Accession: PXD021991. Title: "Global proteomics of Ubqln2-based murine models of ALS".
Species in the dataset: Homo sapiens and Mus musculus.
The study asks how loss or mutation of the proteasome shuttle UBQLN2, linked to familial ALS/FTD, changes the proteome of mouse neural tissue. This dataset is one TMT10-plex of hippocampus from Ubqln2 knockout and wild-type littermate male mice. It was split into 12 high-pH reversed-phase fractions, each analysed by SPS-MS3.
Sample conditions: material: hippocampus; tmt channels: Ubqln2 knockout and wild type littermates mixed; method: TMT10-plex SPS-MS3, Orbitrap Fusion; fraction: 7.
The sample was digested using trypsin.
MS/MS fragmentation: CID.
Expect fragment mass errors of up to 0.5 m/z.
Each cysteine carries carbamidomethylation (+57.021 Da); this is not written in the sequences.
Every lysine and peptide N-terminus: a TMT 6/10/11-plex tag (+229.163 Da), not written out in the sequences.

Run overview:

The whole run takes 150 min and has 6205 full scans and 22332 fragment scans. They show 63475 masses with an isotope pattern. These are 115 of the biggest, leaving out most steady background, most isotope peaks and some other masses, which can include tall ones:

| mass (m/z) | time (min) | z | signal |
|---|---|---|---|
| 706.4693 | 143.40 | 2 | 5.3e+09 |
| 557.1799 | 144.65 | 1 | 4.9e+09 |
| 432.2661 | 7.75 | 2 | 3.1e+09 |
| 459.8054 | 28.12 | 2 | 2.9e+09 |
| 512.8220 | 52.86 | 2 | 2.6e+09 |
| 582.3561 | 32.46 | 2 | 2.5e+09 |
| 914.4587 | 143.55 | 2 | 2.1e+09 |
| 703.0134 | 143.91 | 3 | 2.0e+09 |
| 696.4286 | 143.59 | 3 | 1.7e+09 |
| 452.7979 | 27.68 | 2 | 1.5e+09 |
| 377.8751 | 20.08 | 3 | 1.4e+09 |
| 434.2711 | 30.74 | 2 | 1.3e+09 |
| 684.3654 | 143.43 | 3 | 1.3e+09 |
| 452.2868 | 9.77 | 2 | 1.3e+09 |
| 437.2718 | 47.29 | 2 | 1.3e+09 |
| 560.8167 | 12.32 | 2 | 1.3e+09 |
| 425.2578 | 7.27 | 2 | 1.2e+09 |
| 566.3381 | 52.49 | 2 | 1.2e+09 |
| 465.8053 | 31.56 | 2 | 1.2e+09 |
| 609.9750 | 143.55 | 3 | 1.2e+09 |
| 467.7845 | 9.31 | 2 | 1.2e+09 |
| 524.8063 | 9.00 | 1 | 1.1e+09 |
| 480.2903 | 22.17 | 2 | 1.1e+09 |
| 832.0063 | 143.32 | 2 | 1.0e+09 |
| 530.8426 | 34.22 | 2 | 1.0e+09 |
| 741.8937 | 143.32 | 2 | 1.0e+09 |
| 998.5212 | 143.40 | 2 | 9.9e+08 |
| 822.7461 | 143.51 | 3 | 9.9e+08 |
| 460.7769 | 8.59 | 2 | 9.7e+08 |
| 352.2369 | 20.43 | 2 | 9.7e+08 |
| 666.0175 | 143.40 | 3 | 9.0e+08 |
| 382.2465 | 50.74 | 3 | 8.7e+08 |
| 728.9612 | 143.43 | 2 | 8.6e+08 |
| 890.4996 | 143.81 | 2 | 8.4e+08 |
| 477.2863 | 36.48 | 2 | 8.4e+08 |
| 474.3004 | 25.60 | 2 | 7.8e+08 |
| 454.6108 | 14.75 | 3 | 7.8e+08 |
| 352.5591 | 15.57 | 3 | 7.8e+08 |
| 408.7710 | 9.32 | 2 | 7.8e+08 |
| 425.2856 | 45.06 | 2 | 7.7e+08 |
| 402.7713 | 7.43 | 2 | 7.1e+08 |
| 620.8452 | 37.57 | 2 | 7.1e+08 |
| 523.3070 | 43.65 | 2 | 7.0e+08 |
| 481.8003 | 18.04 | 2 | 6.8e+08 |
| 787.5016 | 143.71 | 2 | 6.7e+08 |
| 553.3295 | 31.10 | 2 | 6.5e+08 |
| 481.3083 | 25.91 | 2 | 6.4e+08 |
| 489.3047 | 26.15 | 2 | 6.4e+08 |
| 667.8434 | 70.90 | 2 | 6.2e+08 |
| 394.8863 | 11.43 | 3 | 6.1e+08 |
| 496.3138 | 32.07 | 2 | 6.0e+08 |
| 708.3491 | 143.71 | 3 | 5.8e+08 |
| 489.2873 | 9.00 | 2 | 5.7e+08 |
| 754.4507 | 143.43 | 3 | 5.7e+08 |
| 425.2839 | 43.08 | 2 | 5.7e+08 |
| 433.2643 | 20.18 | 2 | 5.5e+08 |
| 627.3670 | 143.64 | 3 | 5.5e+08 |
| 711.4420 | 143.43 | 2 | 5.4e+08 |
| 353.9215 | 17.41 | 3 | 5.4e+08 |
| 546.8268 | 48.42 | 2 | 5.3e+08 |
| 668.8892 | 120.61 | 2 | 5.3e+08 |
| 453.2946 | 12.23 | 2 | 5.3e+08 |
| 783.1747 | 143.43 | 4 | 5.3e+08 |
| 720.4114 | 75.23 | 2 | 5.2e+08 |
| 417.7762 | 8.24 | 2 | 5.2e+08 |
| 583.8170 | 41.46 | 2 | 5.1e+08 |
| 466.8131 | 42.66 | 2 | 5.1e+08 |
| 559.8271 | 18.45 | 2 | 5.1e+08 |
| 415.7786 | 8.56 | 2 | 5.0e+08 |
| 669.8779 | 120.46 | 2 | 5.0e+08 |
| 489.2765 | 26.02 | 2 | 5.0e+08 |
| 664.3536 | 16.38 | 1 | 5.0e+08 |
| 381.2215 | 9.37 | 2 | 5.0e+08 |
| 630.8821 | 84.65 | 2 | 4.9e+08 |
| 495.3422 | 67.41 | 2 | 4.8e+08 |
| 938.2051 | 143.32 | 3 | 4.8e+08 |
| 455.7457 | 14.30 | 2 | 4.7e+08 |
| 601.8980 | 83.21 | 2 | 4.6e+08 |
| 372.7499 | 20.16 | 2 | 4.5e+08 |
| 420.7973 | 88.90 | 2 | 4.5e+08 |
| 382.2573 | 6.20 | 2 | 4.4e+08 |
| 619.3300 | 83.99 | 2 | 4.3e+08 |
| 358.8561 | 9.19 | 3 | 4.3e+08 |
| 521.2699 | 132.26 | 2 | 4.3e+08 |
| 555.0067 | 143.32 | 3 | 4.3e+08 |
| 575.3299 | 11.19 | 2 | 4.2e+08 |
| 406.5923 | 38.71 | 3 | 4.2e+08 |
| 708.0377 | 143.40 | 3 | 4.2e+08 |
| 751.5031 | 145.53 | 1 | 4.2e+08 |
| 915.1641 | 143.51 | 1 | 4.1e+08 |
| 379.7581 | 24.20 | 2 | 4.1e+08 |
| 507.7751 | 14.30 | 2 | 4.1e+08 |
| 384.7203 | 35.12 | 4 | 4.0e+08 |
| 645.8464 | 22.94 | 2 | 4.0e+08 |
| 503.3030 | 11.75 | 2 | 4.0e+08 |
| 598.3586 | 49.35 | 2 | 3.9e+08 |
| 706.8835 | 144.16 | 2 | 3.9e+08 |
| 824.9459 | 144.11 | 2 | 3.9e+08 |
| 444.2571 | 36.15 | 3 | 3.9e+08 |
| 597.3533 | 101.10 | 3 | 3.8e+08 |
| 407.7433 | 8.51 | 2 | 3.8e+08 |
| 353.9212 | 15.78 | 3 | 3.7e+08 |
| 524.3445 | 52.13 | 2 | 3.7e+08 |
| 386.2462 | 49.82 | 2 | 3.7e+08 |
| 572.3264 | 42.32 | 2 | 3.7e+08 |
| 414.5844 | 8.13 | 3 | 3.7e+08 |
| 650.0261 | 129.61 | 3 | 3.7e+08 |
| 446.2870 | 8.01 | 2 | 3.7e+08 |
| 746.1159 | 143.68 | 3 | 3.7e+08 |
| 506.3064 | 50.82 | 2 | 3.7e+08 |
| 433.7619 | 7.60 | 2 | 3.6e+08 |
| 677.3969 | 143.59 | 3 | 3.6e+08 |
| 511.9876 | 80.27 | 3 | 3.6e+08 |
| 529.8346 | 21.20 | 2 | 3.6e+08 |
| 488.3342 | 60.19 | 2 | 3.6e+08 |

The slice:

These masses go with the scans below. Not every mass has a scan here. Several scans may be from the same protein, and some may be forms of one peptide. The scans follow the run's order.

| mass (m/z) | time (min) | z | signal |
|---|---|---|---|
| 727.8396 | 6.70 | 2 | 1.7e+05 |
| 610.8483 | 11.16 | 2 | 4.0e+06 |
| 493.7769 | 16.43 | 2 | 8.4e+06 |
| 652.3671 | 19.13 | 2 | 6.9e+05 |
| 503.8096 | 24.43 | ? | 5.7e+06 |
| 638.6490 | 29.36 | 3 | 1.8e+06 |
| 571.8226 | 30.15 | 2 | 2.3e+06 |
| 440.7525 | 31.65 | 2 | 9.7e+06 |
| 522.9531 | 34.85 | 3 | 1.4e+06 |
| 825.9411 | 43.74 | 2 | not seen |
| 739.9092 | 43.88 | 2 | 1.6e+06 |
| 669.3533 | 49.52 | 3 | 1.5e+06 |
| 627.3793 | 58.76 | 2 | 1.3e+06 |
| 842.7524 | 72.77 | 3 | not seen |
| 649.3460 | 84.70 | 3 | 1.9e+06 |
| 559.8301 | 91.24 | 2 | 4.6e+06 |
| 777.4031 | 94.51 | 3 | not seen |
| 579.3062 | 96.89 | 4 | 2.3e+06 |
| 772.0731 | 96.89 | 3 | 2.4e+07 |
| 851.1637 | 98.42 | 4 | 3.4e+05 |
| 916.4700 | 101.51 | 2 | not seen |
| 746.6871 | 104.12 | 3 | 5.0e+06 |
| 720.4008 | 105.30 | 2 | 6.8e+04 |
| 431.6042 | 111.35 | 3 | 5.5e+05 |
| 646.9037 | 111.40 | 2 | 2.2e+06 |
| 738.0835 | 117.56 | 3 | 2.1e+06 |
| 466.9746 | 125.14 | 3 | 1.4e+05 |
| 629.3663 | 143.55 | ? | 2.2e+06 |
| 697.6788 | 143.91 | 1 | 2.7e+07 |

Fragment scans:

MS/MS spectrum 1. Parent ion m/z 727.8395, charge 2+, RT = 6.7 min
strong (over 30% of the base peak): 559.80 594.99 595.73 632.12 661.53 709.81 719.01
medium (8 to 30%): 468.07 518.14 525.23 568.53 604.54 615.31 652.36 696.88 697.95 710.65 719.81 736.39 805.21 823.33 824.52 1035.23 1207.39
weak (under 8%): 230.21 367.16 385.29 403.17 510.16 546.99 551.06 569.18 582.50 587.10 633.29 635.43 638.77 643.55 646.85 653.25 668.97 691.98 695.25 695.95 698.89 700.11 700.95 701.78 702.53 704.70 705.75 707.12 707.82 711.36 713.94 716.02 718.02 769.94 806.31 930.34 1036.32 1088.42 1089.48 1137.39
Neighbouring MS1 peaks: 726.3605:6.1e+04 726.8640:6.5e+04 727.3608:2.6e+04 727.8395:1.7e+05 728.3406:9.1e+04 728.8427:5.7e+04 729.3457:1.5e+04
Candidates, best first:
1) HTGPNSPDTAND, probability 99%
Source protein: Heterogeneous nuclear ribonucleoprotein H (Hnrnph1, O35737) (or a close relative)
Explained peaks: b_11++ (661.53) | b_9-H2O++ (559.80) | y_6 (632.12) | b_6 (823.33) | b_8 (1035.23) | b_6-H2O (805.21) | b_5 (736.39) | b_3 (525.23) | b_11-H2O++ (652.36) | b_2 (468.07) | b_6 isotope (824.52) | b_8++ or y_5-NH3 (518.14) | b_10 (1207.39) | y_9 (930.34) | b_1 (367.16) | b_8 isotope (1036.32) | y_6 isotope (633.29) | y_11 (1088.42)

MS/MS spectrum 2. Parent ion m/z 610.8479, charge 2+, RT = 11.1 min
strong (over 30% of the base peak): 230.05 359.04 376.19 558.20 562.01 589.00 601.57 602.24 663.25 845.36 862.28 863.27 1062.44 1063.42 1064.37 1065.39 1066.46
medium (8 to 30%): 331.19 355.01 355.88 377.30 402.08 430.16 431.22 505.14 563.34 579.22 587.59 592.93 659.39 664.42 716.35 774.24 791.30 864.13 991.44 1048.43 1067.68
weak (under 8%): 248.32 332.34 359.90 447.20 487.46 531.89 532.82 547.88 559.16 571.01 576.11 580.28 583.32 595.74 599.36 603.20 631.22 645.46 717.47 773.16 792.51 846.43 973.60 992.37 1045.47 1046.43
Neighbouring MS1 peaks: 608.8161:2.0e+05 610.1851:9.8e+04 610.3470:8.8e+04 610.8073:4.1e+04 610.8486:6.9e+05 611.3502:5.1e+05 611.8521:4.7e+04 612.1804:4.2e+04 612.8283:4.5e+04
Candidates, best first:
1) EAQTGEK, probability 99%
Source protein: Histone deacetylase 5 (Hdac5, Q9Z2V6)
Explained peaks: y_6 (862.28) | y_1 (376.19) | y_4 (663.25) | precursor-H2O++ (601.57) | b_1 (359.04) | b_3 (558.20) | b_6 (845.36) | y_6 isotope (863.27) | b_2 (430.16) | y_5 (791.30) | a_1 (331.19) | b_4 (659.39) | y_5-NH3 (774.24) | a_2 (402.08) | b_5 (716.35) | y_4 isotope (664.42) | y_1 isotope (377.30) | y_2 (505.14) | b_2 isotope (431.22) | b_6 isotope (846.43) | b_3 isotope (559.16) | b_1 isotope (359.90) | a_4 (631.22) | b_5 isotope (717.47)

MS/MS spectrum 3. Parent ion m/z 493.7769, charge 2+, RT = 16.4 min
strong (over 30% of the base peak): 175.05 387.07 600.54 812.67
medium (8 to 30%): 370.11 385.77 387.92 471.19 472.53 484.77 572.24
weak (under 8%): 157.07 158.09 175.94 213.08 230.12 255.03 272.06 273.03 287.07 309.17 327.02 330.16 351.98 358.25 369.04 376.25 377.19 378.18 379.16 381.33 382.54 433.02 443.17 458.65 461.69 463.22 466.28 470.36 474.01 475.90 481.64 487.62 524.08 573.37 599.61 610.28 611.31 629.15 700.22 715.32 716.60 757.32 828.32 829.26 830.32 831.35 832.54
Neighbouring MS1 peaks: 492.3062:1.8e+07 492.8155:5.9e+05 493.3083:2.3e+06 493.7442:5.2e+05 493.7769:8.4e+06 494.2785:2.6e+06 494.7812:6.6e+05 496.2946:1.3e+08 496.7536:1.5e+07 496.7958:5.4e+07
Candidates, best first:
1) GALEPDR, probability 98%
Source protein: Glutamate carboxypeptidase 2 (Folh1, O35409)
Explained peaks: b_4 (600.54) | b_6 (812.67) | y_3 (387.07) | y_1 (175.05) | b_3 (471.19) | precursor-H2O++ (484.77) | y_3-NH3 (370.11) | y_3 isotope (387.92) | a_4 (572.24) | b_2 (358.25) | y_2-H2O (272.06) | y_1-NH3 (158.09) | b_1 (287.07)

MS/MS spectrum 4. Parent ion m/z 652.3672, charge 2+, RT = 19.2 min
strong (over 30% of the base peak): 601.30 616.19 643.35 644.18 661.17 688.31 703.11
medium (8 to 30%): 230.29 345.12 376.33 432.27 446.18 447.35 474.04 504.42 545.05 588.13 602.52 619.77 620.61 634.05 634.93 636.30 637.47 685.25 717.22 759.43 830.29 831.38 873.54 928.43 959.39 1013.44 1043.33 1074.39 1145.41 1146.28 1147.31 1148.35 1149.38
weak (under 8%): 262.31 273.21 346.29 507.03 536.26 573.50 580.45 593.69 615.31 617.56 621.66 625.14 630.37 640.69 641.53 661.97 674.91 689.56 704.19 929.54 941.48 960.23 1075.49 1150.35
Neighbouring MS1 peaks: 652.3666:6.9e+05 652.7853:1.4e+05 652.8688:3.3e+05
Candidates, best first:
1) DEAASPGAK, probability 99%
Source protein: Transcription factor 20 (Tcf20, Q9EPQ8)
Explained peaks: y_4 (601.30) | precursor-H2O++ (643.35) | b_5 (703.11) | y_5 (688.31) | b_4 (616.19) | b_2 (474.04) | y_7 (830.29) | y_1 (376.33) | b_1 (345.12) | y_6 (759.43) | b_3 (545.05) | y_8 (959.39) | b_5-H2O (685.25) | b_8 (928.43) | a_2 (446.18) | y_7 isotope (831.38) | y_3 (504.42) | b_5 isotope (704.19) | y_8-H2O (941.48) | y_8 isotope (960.23) | b_8 isotope (929.54)

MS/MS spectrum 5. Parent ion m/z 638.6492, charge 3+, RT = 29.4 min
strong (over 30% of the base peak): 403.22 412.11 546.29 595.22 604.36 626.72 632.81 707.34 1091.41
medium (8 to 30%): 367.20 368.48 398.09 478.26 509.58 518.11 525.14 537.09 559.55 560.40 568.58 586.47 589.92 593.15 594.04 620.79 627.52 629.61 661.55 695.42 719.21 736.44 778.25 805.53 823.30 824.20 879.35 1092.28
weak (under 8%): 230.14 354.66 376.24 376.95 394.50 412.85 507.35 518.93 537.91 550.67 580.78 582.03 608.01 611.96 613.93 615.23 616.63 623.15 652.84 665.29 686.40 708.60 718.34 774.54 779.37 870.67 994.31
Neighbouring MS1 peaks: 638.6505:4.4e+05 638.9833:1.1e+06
Against scan 1, the neutral mass is about 459.26 Da heavier. Recurring here: that scan's b_1, b_3, b_6 and b_11++. Moved by the same mass: that scan's y_6 to 1091.41 (y_10 here).
Candidates, best first:
1) HTGPNSPDTANDGFVR, probability 99%
Source protein: Heterogeneous nuclear ribonucleoprotein H (Hnrnph1, O35737) (or a close relative)
Explained peaks: precursor-H2O+++ (632.81) | y_10++ (546.29) | y_6 (707.34) | b_10++ (604.36) | y_3-H2O or b_6-H2O++ (403.22) | b_10-H2O++ (595.22) | y_10 (1091.41) | b_6++ (412.11) | b_8++ (518.11) | b_6 (823.30) | b_11++ (661.55) | y_8 (879.35) | y_5 (593.15) | b_9++ (568.58) | y_7 (778.25) | y_10 isotope (1092.28) | b_3 (525.14) | b_1 (367.20) | y_11++ (589.92) | y_4 (478.26) | y_13++ (695.42) | b_12++ or b_5-NH3 (719.21) | y_5 isotope (594.04) | b_6 isotope (824.20) | y_9 (994.31) | b_5-H2O (718.34) | y_7 isotope (779.37) | y_15++ (774.54) | y_11-H2O++ (580.78)

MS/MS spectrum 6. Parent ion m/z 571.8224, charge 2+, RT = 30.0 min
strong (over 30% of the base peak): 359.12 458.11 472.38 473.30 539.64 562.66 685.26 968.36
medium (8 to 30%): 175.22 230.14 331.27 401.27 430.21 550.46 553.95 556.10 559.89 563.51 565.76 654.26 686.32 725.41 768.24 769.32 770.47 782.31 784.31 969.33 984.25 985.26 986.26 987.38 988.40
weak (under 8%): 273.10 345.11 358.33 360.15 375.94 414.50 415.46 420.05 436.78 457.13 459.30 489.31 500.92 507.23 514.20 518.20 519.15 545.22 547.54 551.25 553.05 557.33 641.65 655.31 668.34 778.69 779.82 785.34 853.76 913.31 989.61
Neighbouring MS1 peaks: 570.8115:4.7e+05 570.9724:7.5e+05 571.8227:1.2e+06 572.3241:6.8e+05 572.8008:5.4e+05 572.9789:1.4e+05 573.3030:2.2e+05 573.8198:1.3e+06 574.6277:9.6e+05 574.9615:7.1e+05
Candidates, best first:
1) EVPVAGADR, probability 99%
Source protein: BAI1-associated protein 3 (Baiap3, Q80TT2)
Explained peaks: y_7 (685.26) | b_8 (968.36) | b_2 (458.11) | b_1 (359.12) | precursor-H2O++ (562.66) | y_8 (784.31) | y_1 (175.22) | b_5 (725.41) | b_4 (654.26) | b_8 isotope (969.33) | a_2 (430.21) | b_6 (782.31) | a_1 (331.27) | y_7 isotope (686.32) | b_2 isotope (459.30) | b_4 isotope (655.31) | y_8 isotope (785.34) | y_7-NH3 (668.34) | y_2-NH3 (273.10) | y_5 (489.31) | b_1 isotope (360.15)

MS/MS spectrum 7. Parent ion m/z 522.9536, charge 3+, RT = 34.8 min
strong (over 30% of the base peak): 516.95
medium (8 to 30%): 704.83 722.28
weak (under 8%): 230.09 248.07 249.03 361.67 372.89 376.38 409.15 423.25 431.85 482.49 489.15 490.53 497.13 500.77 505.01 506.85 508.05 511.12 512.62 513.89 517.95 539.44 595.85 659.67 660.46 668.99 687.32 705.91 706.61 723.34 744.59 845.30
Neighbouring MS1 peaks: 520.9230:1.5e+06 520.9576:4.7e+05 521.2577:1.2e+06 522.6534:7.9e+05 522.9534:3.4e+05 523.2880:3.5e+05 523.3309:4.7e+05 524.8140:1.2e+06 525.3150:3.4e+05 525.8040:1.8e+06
Candidates, best first:
1) DTVAAGTPQPPQR, probability 90%
Source protein: Transcription factor 20 (Tcf20, Q9EPQ8)
Explained peaks: precursor-H2O+++ (516.95) | y_6 (722.28) | b_7++ (423.25) | y_6++ (361.67) | y_6 isotope (723.34) | b_7 (845.30)

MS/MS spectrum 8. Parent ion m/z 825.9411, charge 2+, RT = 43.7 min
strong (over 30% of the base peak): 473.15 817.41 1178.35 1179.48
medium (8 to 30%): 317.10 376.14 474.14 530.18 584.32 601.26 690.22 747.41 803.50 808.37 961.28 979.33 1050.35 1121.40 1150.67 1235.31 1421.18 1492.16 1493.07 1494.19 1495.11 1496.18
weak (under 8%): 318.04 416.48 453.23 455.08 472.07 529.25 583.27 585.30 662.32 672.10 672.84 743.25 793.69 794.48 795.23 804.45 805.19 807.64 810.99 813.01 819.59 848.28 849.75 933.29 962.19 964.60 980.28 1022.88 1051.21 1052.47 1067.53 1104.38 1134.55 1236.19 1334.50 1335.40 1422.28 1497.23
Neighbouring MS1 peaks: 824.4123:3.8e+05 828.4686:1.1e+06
Candidates, best first:
1) SVNCGTMAQPK, probability 99%
Source protein: Septin-7 (Septin7, O55131)
Explained peaks: y_2 (473.15) | b_9 (1178.35) | b_9 isotope (1179.48) | b_8 (1050.35) | b_7 (979.33) | y_5 (803.50) | b_5 (747.41) | b_3 (530.18) | y_3-NH3 (584.32) | y_2 isotope (474.14) | b_4 (690.22) | y_9 (1235.31) | b_7-H2O or y_7 (961.28) | y_8 (1121.40) | y_1 (376.14) | b_1 (317.10) | y_3 (601.26) | a_4 (662.32) | b_6 (848.28) | b_7 isotope (980.28) | y_9 isotope (1236.19) | y_5 isotope (804.45) | y_10 (1334.50) | b_8 isotope (1051.21) | y_3-NH3 isotope (585.30) | y_10 isotope (1335.40) | y_3-H2O (583.27) | y_8-NH3 (1104.38)

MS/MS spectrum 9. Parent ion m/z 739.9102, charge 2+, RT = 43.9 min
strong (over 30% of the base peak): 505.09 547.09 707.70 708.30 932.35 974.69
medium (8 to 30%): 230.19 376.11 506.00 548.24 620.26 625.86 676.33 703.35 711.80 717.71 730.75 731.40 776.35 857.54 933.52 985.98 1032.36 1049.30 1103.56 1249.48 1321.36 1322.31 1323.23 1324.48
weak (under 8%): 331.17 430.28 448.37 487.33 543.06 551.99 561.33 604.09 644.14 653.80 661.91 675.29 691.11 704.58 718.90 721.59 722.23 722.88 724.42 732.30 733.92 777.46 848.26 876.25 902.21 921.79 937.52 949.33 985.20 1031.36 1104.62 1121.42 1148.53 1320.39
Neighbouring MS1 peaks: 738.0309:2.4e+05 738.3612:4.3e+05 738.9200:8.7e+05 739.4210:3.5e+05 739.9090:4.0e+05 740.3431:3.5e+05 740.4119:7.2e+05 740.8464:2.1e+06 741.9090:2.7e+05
Candidates, best first:
1) TTDGVGVDEK, probability 99%
Source protein: Nucleolar protein 4 (Nol4, P60954)
Explained peaks: y_7 (932.35) | b_3 (547.09) | b_8 (974.69) | y_2 (505.09) | precursor-H2O++ (730.75) | b_3 isotope (548.24) | b_5 (703.35) | y_1 (376.11) | y_7 isotope (933.52) | b_9 (1103.56) | y_5 (776.35) | y_2 isotope (506.00) | y_3 (620.26) | a_5 (675.29) | y_2-H2O (487.33) | y_5 isotope (777.46) | b_4 (604.09) | b_1 (331.17) | y_9 (1148.53) | b_9 isotope (1104.62)

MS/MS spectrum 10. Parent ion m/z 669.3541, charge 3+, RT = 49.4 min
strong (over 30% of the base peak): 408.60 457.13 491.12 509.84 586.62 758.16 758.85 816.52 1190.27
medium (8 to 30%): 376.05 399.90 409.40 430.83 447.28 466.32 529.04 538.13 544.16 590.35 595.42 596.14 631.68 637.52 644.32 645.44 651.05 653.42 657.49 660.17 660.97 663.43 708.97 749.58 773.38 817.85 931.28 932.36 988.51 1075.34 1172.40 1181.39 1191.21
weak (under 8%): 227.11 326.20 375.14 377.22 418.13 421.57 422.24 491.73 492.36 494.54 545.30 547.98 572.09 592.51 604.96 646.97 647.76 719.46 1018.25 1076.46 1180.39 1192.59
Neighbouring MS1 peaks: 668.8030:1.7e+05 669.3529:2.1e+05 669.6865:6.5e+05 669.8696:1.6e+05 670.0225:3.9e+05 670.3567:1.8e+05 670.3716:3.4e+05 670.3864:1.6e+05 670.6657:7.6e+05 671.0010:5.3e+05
Candidates, best first:
1) NTVTQSASGDPEVDK, probability 99%
Source protein: Eukaryotic translation initiation factor 2A (Eif2a, Q8BJW6)
Explained peaks: y_5++ (408.60) | y_5 (816.52) | b_10 (1190.27) | y_2 (491.12) | b_13++ (758.85) | b_8++ (509.84) | b_7-H2O++ (457.13) | b_10-H2O++ (586.62) | y_3 (590.35) | b_10 isotope (1191.21) | y_6 or b_7 (931.28) | y_1 (376.05) | b_3 (544.16) | b_7++ or y_6++ (466.32) | b_10++ (596.14) | b_11++ (644.32) | b_9-H2O++ or y_8-H2O++ (529.04) | precursor-H2O+++ (663.43) | b_5 (773.38) | b_12++ (708.97) | y_8++ or b_9++ (538.13) | y_8 or b_9 (1075.34) | b_10-H2O (1172.40) | y_7 (988.51) | b_8 (1018.25) | y_1 isotope (377.22) | y_4 (719.46) | y_7++ (494.54) | b_3 isotope (545.30) | y_3-H2O (572.09)

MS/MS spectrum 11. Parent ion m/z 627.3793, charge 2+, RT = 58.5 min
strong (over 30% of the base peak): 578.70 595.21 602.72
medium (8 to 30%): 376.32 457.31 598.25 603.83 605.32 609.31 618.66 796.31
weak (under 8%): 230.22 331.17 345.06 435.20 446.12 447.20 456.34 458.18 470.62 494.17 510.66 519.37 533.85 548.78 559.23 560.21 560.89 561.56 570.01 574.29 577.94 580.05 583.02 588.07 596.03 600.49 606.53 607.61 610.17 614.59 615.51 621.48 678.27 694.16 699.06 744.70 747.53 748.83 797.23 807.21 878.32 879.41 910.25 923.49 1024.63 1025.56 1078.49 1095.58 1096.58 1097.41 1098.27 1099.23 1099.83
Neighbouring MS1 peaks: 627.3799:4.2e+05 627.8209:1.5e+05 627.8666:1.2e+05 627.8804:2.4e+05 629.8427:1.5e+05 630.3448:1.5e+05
Candidates, best first:
1) TYEAIAK, probability 85%
Source protein: E3 ubiquitin-protein ligase TRIM35 (Trim35, Q8C006)
Explained peaks: a_3 (595.21) | precursor-H2O++ (618.66) | b_3-H2O (605.32) | y_1 (376.32) | y_2 (447.20) | b_6 (878.32) | y_6 (923.49) | b_1 (331.17) | b_2 (494.17)

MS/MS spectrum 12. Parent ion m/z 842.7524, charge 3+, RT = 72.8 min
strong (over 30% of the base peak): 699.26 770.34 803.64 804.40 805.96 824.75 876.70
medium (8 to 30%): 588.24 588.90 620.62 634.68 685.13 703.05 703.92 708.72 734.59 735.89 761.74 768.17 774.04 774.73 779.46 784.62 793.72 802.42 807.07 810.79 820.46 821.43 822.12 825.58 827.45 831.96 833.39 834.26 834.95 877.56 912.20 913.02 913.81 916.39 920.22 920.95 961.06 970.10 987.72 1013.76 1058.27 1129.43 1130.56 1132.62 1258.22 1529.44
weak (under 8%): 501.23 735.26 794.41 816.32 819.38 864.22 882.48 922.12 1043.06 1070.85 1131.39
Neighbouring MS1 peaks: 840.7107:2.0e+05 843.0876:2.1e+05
Candidates, best first:
1) SEQSNGSVLHEAAAAAADSPAGTR, probability 99%
Source protein: Junctophilin-1 (Jph1, Q9ET80)
Explained peaks: b_13++ (770.34) | b_14++ (805.96) | y_17++ (804.40) | b_11++ (699.26) | y_19++ or b_16++ (876.70) | b_18++ (970.10) | b_10++ (634.68) | y_6 (588.24) | y_10 (916.39) | b_19++ (1013.76) | y_7 (703.05) | y_12 (1058.27) | y_13 (1129.43) | y_7 isotope (703.92) | y_13 isotope (1130.56) | b_18-H2O++ (961.06) | y_5 (501.23) | b_12++ (735.26)

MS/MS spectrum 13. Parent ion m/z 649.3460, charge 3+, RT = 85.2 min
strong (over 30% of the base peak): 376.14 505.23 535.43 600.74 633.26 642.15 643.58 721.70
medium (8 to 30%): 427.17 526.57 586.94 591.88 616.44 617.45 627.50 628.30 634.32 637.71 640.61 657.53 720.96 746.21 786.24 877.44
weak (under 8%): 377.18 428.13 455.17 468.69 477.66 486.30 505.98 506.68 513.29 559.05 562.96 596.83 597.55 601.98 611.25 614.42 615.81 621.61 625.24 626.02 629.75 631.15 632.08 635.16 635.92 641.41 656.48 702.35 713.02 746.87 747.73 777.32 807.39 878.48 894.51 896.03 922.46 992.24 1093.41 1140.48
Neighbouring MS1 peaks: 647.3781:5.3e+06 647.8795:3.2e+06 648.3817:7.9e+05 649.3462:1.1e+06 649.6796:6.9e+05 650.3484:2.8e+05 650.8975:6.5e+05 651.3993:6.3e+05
Candidates, best first:
1) FQHPNTDMLQEK, probability 99%
Source protein: Caveolae-associated protein 2 (Cavin2, Q63918)
Explained peaks: precursor-H2O+++ (643.58) | b_7++ (535.43) | b_8++ (600.74) | y_3 (633.26) | y_2 or b_2 (505.23) | b_3 (642.15) | y_1 (376.14) | y_10++ or b_10++ (721.70) | b_11++ (786.24) | y_5 (877.44) | b_5++ (427.17) | y_3 isotope (634.32) | y_4 (746.21) | b_7-H2O++ or b_7-NH3++ (526.57) | b_8-H2O++ (591.88) | b_9++ (657.53) | y_7 (1093.41) | y_5 isotope (878.48) | b_3-NH3 (625.24) | b_6++ (477.66)

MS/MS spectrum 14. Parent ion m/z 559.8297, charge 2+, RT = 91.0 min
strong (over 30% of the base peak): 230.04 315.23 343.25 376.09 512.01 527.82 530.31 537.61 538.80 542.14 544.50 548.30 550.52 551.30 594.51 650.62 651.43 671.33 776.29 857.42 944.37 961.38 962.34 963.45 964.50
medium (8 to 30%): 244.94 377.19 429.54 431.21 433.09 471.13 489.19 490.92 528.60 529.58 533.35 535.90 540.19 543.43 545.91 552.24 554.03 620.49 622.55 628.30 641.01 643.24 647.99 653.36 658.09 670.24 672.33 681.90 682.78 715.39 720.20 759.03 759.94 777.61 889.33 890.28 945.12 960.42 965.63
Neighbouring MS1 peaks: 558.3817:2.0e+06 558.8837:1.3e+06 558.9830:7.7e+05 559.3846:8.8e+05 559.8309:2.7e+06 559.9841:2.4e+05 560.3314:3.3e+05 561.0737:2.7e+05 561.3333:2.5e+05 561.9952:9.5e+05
Candidates, best first:
1) IQSIWSR, probability 95%
Source protein: Histone deacetylase 5 (Hdac5, Q9Z2V6) (or a close relative)
Explained peaks: precursor-H2O++ (550.52) | b_4 (671.33) | y_6 (776.29) | b_5 (857.42) | b_1 (343.25) | a_3 (530.31) | a_1 (315.23) | b_6 (944.37) | b_4-H2O (653.36) | b_3-H2O (540.19) | b_2 (471.13) | b_4 isotope (672.33)

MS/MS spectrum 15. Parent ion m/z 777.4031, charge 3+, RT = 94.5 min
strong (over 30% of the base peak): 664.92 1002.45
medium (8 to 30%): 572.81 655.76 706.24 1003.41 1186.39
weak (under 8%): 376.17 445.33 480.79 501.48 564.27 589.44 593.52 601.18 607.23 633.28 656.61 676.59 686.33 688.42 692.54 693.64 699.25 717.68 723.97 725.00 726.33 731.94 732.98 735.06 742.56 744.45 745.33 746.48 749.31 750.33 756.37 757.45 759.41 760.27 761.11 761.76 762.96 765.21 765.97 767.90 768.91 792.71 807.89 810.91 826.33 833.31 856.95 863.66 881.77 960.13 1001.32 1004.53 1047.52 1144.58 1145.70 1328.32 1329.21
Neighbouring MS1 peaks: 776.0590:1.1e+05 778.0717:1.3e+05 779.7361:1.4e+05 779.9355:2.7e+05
Candidates, best first:
1) M[Oxidation]GPSSSPIPSPSPSPTDSK, probability 90%
Source protein: Protein kinase C gamma type (Prkcg, P63318)
Explained peaks: y_11++ (664.92) | b_8 (1002.45) | y_9++ (572.81) | b_8 isotope (1003.41) | y_11-H2O++ (655.76) | b_10 (1186.39) | y_8 (1047.52) | y_1 (376.17) | y_15++ (856.95) | y_9 (1144.58)

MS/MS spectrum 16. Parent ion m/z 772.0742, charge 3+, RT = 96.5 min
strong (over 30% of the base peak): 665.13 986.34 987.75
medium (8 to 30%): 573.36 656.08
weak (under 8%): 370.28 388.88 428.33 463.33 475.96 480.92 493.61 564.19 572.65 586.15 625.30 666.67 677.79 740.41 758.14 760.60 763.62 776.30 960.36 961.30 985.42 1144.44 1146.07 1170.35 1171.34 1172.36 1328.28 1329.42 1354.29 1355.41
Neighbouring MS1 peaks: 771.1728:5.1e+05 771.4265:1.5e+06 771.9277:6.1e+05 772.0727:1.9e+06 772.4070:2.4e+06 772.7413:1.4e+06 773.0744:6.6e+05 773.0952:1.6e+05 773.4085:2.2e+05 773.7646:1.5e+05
Relative to scan 15, this peptide measures about 15.99 Da lighter. Shared peaks include that scan's y_9, y_9++ and y_11++. Moved by the same mass: scan 15's b_8 to 986.34, b_10 to 1170.35.
Candidates, best first:
1) MGPSSSPIPSPSPSPTDSK, probability 90%
Source protein: Protein kinase C gamma type (Prkcg, P63318)
Explained peaks: y_11++ (665.13) | b_8 (986.34) | y_11-H2O++ or y_11-NH3++ (656.08) | y_9++ (572.65) | y_7++ (480.92) | b_10 (1170.35) | y_9 (1144.44)

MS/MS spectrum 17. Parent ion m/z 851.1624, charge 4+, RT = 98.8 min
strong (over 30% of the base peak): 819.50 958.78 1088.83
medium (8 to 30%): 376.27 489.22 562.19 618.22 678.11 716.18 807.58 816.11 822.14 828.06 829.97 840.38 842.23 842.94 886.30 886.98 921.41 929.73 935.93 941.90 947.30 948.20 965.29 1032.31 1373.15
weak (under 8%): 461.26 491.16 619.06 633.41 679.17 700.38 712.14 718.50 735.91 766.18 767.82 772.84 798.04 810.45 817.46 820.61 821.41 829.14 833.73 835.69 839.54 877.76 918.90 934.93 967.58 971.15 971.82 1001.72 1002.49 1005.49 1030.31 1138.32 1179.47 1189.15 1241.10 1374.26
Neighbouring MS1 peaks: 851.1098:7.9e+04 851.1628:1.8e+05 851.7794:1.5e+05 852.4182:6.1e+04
Candidates, best first:
1) SDQGVEGPGATGGGGSSPNDPVTNICQAADK, probability 90%
Source protein: Retinoic acid receptor RXR-beta (Rxrb, P28704)
Explained peaks: y_1 (376.27) | b_17++ (816.11) | y_6 or b_19++ (921.41) | y_14++ (886.30) | y_3 (562.19) | y_15++ (929.73) | b_5 (716.18) | y_2 (491.16) | b_25++ (1241.10) | y_4 (633.41) | y_6++ (461.26)

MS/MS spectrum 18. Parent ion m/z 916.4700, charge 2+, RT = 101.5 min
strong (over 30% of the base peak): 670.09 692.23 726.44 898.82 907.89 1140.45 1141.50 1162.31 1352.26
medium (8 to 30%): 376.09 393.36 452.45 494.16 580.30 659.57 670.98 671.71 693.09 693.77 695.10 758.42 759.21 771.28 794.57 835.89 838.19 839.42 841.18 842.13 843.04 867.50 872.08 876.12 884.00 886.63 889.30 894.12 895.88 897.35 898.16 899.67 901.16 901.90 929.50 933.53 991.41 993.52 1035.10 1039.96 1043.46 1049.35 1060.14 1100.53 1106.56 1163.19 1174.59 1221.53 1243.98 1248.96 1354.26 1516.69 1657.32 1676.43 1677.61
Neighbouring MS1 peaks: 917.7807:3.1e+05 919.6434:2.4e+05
Candidates, best first:
1) SYPDGWNLPGGGVQR, probability 90%
Source protein: Glutamate carboxypeptidase 2 (Folh1, O35409)
Explained peaks: y_11 (1140.45) | b_4 (692.23) | b_8 (1162.31) | y_7 (670.09) | precursor-H2O++ (907.89) | y_9 (897.35) | b_7 (1049.35) | y_9 isotope (898.16) | b_8 isotope (1163.19) | b_4 isotope (693.09) | y_14++ (758.42) | y_7 isotope (670.98)

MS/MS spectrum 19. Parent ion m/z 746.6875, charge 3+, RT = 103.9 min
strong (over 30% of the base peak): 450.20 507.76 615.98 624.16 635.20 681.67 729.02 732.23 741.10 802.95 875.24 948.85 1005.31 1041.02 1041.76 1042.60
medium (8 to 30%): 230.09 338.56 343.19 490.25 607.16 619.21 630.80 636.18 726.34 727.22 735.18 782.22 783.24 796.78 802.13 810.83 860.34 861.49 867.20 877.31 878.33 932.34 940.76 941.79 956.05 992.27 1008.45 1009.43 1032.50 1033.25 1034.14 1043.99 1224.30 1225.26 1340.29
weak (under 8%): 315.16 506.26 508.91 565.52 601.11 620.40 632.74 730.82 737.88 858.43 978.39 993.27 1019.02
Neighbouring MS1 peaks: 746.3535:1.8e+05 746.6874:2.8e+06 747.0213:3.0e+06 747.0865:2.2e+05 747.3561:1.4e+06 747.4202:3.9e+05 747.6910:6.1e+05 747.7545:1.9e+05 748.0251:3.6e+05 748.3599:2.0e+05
Candidates, best first:
1) IYEFPETDDEEENK + a sodium ion in place of a proton (+21.982 Da) (site open), probability 90%
Source protein: Septin-7 (Septin7, O55131)
Explained peaks: y_13++ (948.85) | y_8++ (615.98) | y_6++ (507.76) | b_3 (635.20) | y_10++ (729.02) | b_12++ (875.24) | y_5++ (450.20) | y_2 (490.25) | b_6 (1008.45) | b_13++ (932.34) | b_11++ (810.83) | b_3 isotope (636.18) | b_1 (343.19) | y_3 (619.21) | b_10++ (735.18) | b_4 (782.22) | b_6 isotope (1009.43) | y_12++ (867.20) | y_7++ (565.52) | a_1 (315.16) | y_3 isotope (620.40) | y_3-H2O (601.11) | b_2 (506.26)

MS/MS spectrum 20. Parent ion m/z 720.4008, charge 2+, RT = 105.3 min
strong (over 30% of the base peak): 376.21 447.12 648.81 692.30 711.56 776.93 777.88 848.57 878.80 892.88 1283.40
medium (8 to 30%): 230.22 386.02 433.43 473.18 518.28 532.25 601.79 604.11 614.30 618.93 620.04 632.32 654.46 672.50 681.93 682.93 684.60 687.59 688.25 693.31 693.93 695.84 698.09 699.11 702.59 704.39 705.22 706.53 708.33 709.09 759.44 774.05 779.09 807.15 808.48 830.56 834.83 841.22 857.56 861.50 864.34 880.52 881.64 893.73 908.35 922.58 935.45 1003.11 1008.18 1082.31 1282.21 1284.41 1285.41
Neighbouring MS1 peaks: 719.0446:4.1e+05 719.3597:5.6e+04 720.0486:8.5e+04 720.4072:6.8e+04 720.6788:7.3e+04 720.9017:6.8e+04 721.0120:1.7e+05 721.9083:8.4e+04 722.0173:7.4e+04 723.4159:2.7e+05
Candidates, best first:
1) SSSSQTGAQK isolated at M+1, probability 80%
Explained peaks: y_1 or a_2 (376.21) | b_7 (864.34) | b_5-H2O (688.25) | b_5 (706.53) | y_4 (632.32) | y_4-H2O (614.30) | b_8 (935.45) | y_8++ (518.28) | b_3-H2O (473.18) | y_6 (861.50)

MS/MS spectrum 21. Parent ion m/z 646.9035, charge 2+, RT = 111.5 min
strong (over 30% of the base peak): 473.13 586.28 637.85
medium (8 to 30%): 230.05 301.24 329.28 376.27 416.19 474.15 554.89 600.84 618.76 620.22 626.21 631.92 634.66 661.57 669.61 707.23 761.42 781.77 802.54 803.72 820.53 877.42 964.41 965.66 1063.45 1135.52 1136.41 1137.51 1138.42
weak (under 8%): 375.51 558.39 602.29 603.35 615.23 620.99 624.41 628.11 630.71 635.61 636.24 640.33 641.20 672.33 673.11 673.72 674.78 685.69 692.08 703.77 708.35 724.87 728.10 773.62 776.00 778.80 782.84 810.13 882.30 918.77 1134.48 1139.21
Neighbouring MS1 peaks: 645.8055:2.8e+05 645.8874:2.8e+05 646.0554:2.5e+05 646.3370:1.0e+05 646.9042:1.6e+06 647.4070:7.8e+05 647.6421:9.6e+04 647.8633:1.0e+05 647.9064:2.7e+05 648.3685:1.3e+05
Candidates, best first:
1) VSGISFPK, probability 99%
Source protein: Threonine--tRNA ligase, mitochondrial (Tars2, Q3UQ84)
Explained peaks: b_3 or y_2 (473.13) | precursor-H2O++ (637.85) | b_4 (586.28) | y_4 (707.23) | y_5 or b_6 (820.53) | y_7 (964.41) | b_6-H2O or y_5-H2O (802.54) | b_1 (329.28) | y_1 (376.27) | b_2 (416.19) | a_1 (301.24) | y_6 (877.42) | y_3 (620.22) | y_4 isotope (708.35) | y_3-NH3 (603.35) | y_3-H2O (602.29)

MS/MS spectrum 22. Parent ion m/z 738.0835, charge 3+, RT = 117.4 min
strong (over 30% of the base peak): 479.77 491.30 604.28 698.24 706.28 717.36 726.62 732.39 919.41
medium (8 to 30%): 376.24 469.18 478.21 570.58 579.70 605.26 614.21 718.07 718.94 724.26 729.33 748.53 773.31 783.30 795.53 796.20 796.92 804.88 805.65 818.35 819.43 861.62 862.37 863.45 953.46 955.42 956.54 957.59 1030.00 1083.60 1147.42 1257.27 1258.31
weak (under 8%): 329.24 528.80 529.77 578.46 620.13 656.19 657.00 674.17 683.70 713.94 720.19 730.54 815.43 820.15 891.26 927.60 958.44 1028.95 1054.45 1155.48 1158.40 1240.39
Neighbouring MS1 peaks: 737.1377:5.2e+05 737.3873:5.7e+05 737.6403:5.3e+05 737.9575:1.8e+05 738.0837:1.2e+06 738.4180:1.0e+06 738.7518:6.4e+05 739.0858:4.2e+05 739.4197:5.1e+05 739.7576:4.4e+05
Candidates, best first:
1) DNSQVNAVTVHTLLDK, probability 99%
Source protein: Caveolae-associated protein 2 (Cavin2, Q63918)
Explained peaks: precursor-H2O+++ (732.39) | b_11++ (698.24) | y_2 (491.30) | y_4 (717.36) | b_15++ (919.41) | b_7++ (479.77) | y_3 (604.28) | y_1 (376.24) | y_6 (955.42) | y_5 (818.35) | b_14++ (861.62) | y_6++ (478.21) | y_6 isotope (956.54) | b_12++ (748.53) | b_9++ (579.70) | y_5 isotope (819.43) | b_13++ (804.88) | b_5 (773.31) | b_4 (674.17) | b_4-H2O (656.19) | y_8 (1155.48) | y_11++ (720.19) | b_9 (1158.40) | y_7 (1054.45) | y_8++ (578.46)

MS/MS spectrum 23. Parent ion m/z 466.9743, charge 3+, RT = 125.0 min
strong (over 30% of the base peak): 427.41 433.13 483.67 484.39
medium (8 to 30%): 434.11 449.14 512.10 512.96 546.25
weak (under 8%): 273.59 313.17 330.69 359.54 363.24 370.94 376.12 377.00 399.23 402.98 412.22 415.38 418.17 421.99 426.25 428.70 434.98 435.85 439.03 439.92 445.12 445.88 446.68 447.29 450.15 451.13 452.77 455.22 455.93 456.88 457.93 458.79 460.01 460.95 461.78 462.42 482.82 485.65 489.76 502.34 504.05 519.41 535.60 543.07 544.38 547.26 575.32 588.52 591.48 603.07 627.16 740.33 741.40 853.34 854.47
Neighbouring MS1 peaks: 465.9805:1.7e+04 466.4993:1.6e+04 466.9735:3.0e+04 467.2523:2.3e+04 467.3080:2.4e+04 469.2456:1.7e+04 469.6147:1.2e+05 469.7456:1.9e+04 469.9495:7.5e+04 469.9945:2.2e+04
Candidates, best first:
1) NSPVLLLGK, probability 98%
Source protein: Cysteine protease ATG4C (Atg4c, Q811C2)
Explained peaks: b_7++ (483.67) | y_2 (433.13) | b_6++ (427.41) | b_8++ (512.10) | y_3 (546.25) | y_2 isotope (434.11) | y_1 (376.12) | y_6-NH3 (854.47) | b_6 (853.34) | b_5 (740.33) | b_4 (627.16)

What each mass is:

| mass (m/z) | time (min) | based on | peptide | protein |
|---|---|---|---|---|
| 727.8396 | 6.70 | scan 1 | HTGPNSPDTAND | Hnrnph1 (or a close relative) |
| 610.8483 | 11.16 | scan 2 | EAQTGEK | Hdac5 |
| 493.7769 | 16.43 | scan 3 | GALEPDR | Folh1 |
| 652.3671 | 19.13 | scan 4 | DEAASPGAK | Tcf20 |
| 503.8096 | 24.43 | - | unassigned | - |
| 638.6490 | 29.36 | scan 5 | HTGPNSPDTANDGFVR | Hnrnph1 (or a close relative) |
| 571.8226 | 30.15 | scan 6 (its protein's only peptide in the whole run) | EVPVAGADR | Baiap3 (rests on one peptide) |
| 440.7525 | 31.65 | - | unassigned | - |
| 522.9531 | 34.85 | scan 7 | DTVAAGTPQPPQR | Tcf20 |
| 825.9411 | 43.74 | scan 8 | SVNCGTMAQPK | Septin7 |
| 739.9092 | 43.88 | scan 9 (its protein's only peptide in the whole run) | TTDGVGVDEK | Nol4 (rests on one peptide) |
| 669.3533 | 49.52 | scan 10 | NTVTQSASGDPEVDK | Eif2a |
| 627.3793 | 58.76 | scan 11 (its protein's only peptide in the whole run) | TYEAIAK | Trim35 (rests on one peptide) |
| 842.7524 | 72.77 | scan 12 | SEQSNGSVLHEAAAAAADSPAGTR | Jph1 |
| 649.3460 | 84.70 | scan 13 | FQHPNTDMLQEK | Cavin2 |
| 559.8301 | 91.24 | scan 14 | IQSIWSR | Hdac5 (or a close relative) |
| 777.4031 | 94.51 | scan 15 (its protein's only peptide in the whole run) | M[Oxidation]GPSSSPIPSPSPSPTDSK | Prkcg (rests on one peptide) |
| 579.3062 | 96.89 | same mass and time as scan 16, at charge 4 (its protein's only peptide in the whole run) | MGPSSSPIPSPSPSPTDSK | Prkcg (rests on one peptide) |
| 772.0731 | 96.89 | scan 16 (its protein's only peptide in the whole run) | MGPSSSPIPSPSPSPTDSK | Prkcg (rests on one peptide) |
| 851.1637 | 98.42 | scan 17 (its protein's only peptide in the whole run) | SDQGVEGPGATGGGGSSPNDPVTNICQAADK | Rxrb (rests on one peptide) |
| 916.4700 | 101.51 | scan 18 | SYPDGWNLPGGGVQR | Folh1 |
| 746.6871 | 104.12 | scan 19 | IYEFPETDDEEENK plus a sodium ion in place of a proton (+21.982 Da), site not determined | Septin7 |
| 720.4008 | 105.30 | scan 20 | SSSSQTGAQK isolated at M+1 (uncertain) | - |
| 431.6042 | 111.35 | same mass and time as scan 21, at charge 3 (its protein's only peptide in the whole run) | VSGISFPK | Tars2 (rests on one peptide) |
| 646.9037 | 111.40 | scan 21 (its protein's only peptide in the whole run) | VSGISFPK | Tars2 (rests on one peptide) |
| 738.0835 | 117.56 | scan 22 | DNSQVNAVTVHTLLDK | Cavin2 |
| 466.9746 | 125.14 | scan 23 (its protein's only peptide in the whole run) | NSPVLLLGK | Atg4c (rests on one peptide) |
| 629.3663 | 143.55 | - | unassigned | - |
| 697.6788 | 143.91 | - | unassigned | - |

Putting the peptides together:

- Scans 1 and 5: 2 peptides of Heterogeneous nuclear ribonucleoprotein H (Hnrnph1, O35737). These scans cover residues 99-114 of its 449 residues. Each could also come from a close relative.
- Scans 2 and 14: 2 peptides of Histone deacetylase 5 (Hdac5, Q9Z2V6). These scans cover residues 702-708 and 1065-1071 of its 1113 residues. 1 of the peptides could also come from a close relative.
- Scans 3 and 18: 2 peptides of Glutamate carboxypeptidase 2 (Folh1, O35409). These scans cover residues 243-257 and 366-372 of its 752 residues.
- Scans 4 and 7: 2 peptides of Transcription factor 20 (Tcf20, Q9EPQ8). These scans cover residues 96-108 and 608-616 of its 1987 residues.
- Scans 8 and 19: 2 peptides of Septin-7 (Septin7, O55131). These scans cover residues 14-24 and 221-234 of its 436 residues.
- Scans 13 and 22: 2 peptides of Caveolae-associated protein 2 (Cavin2, Q63918). These scans cover residues 11-22 and 49-64 of its 418 residues.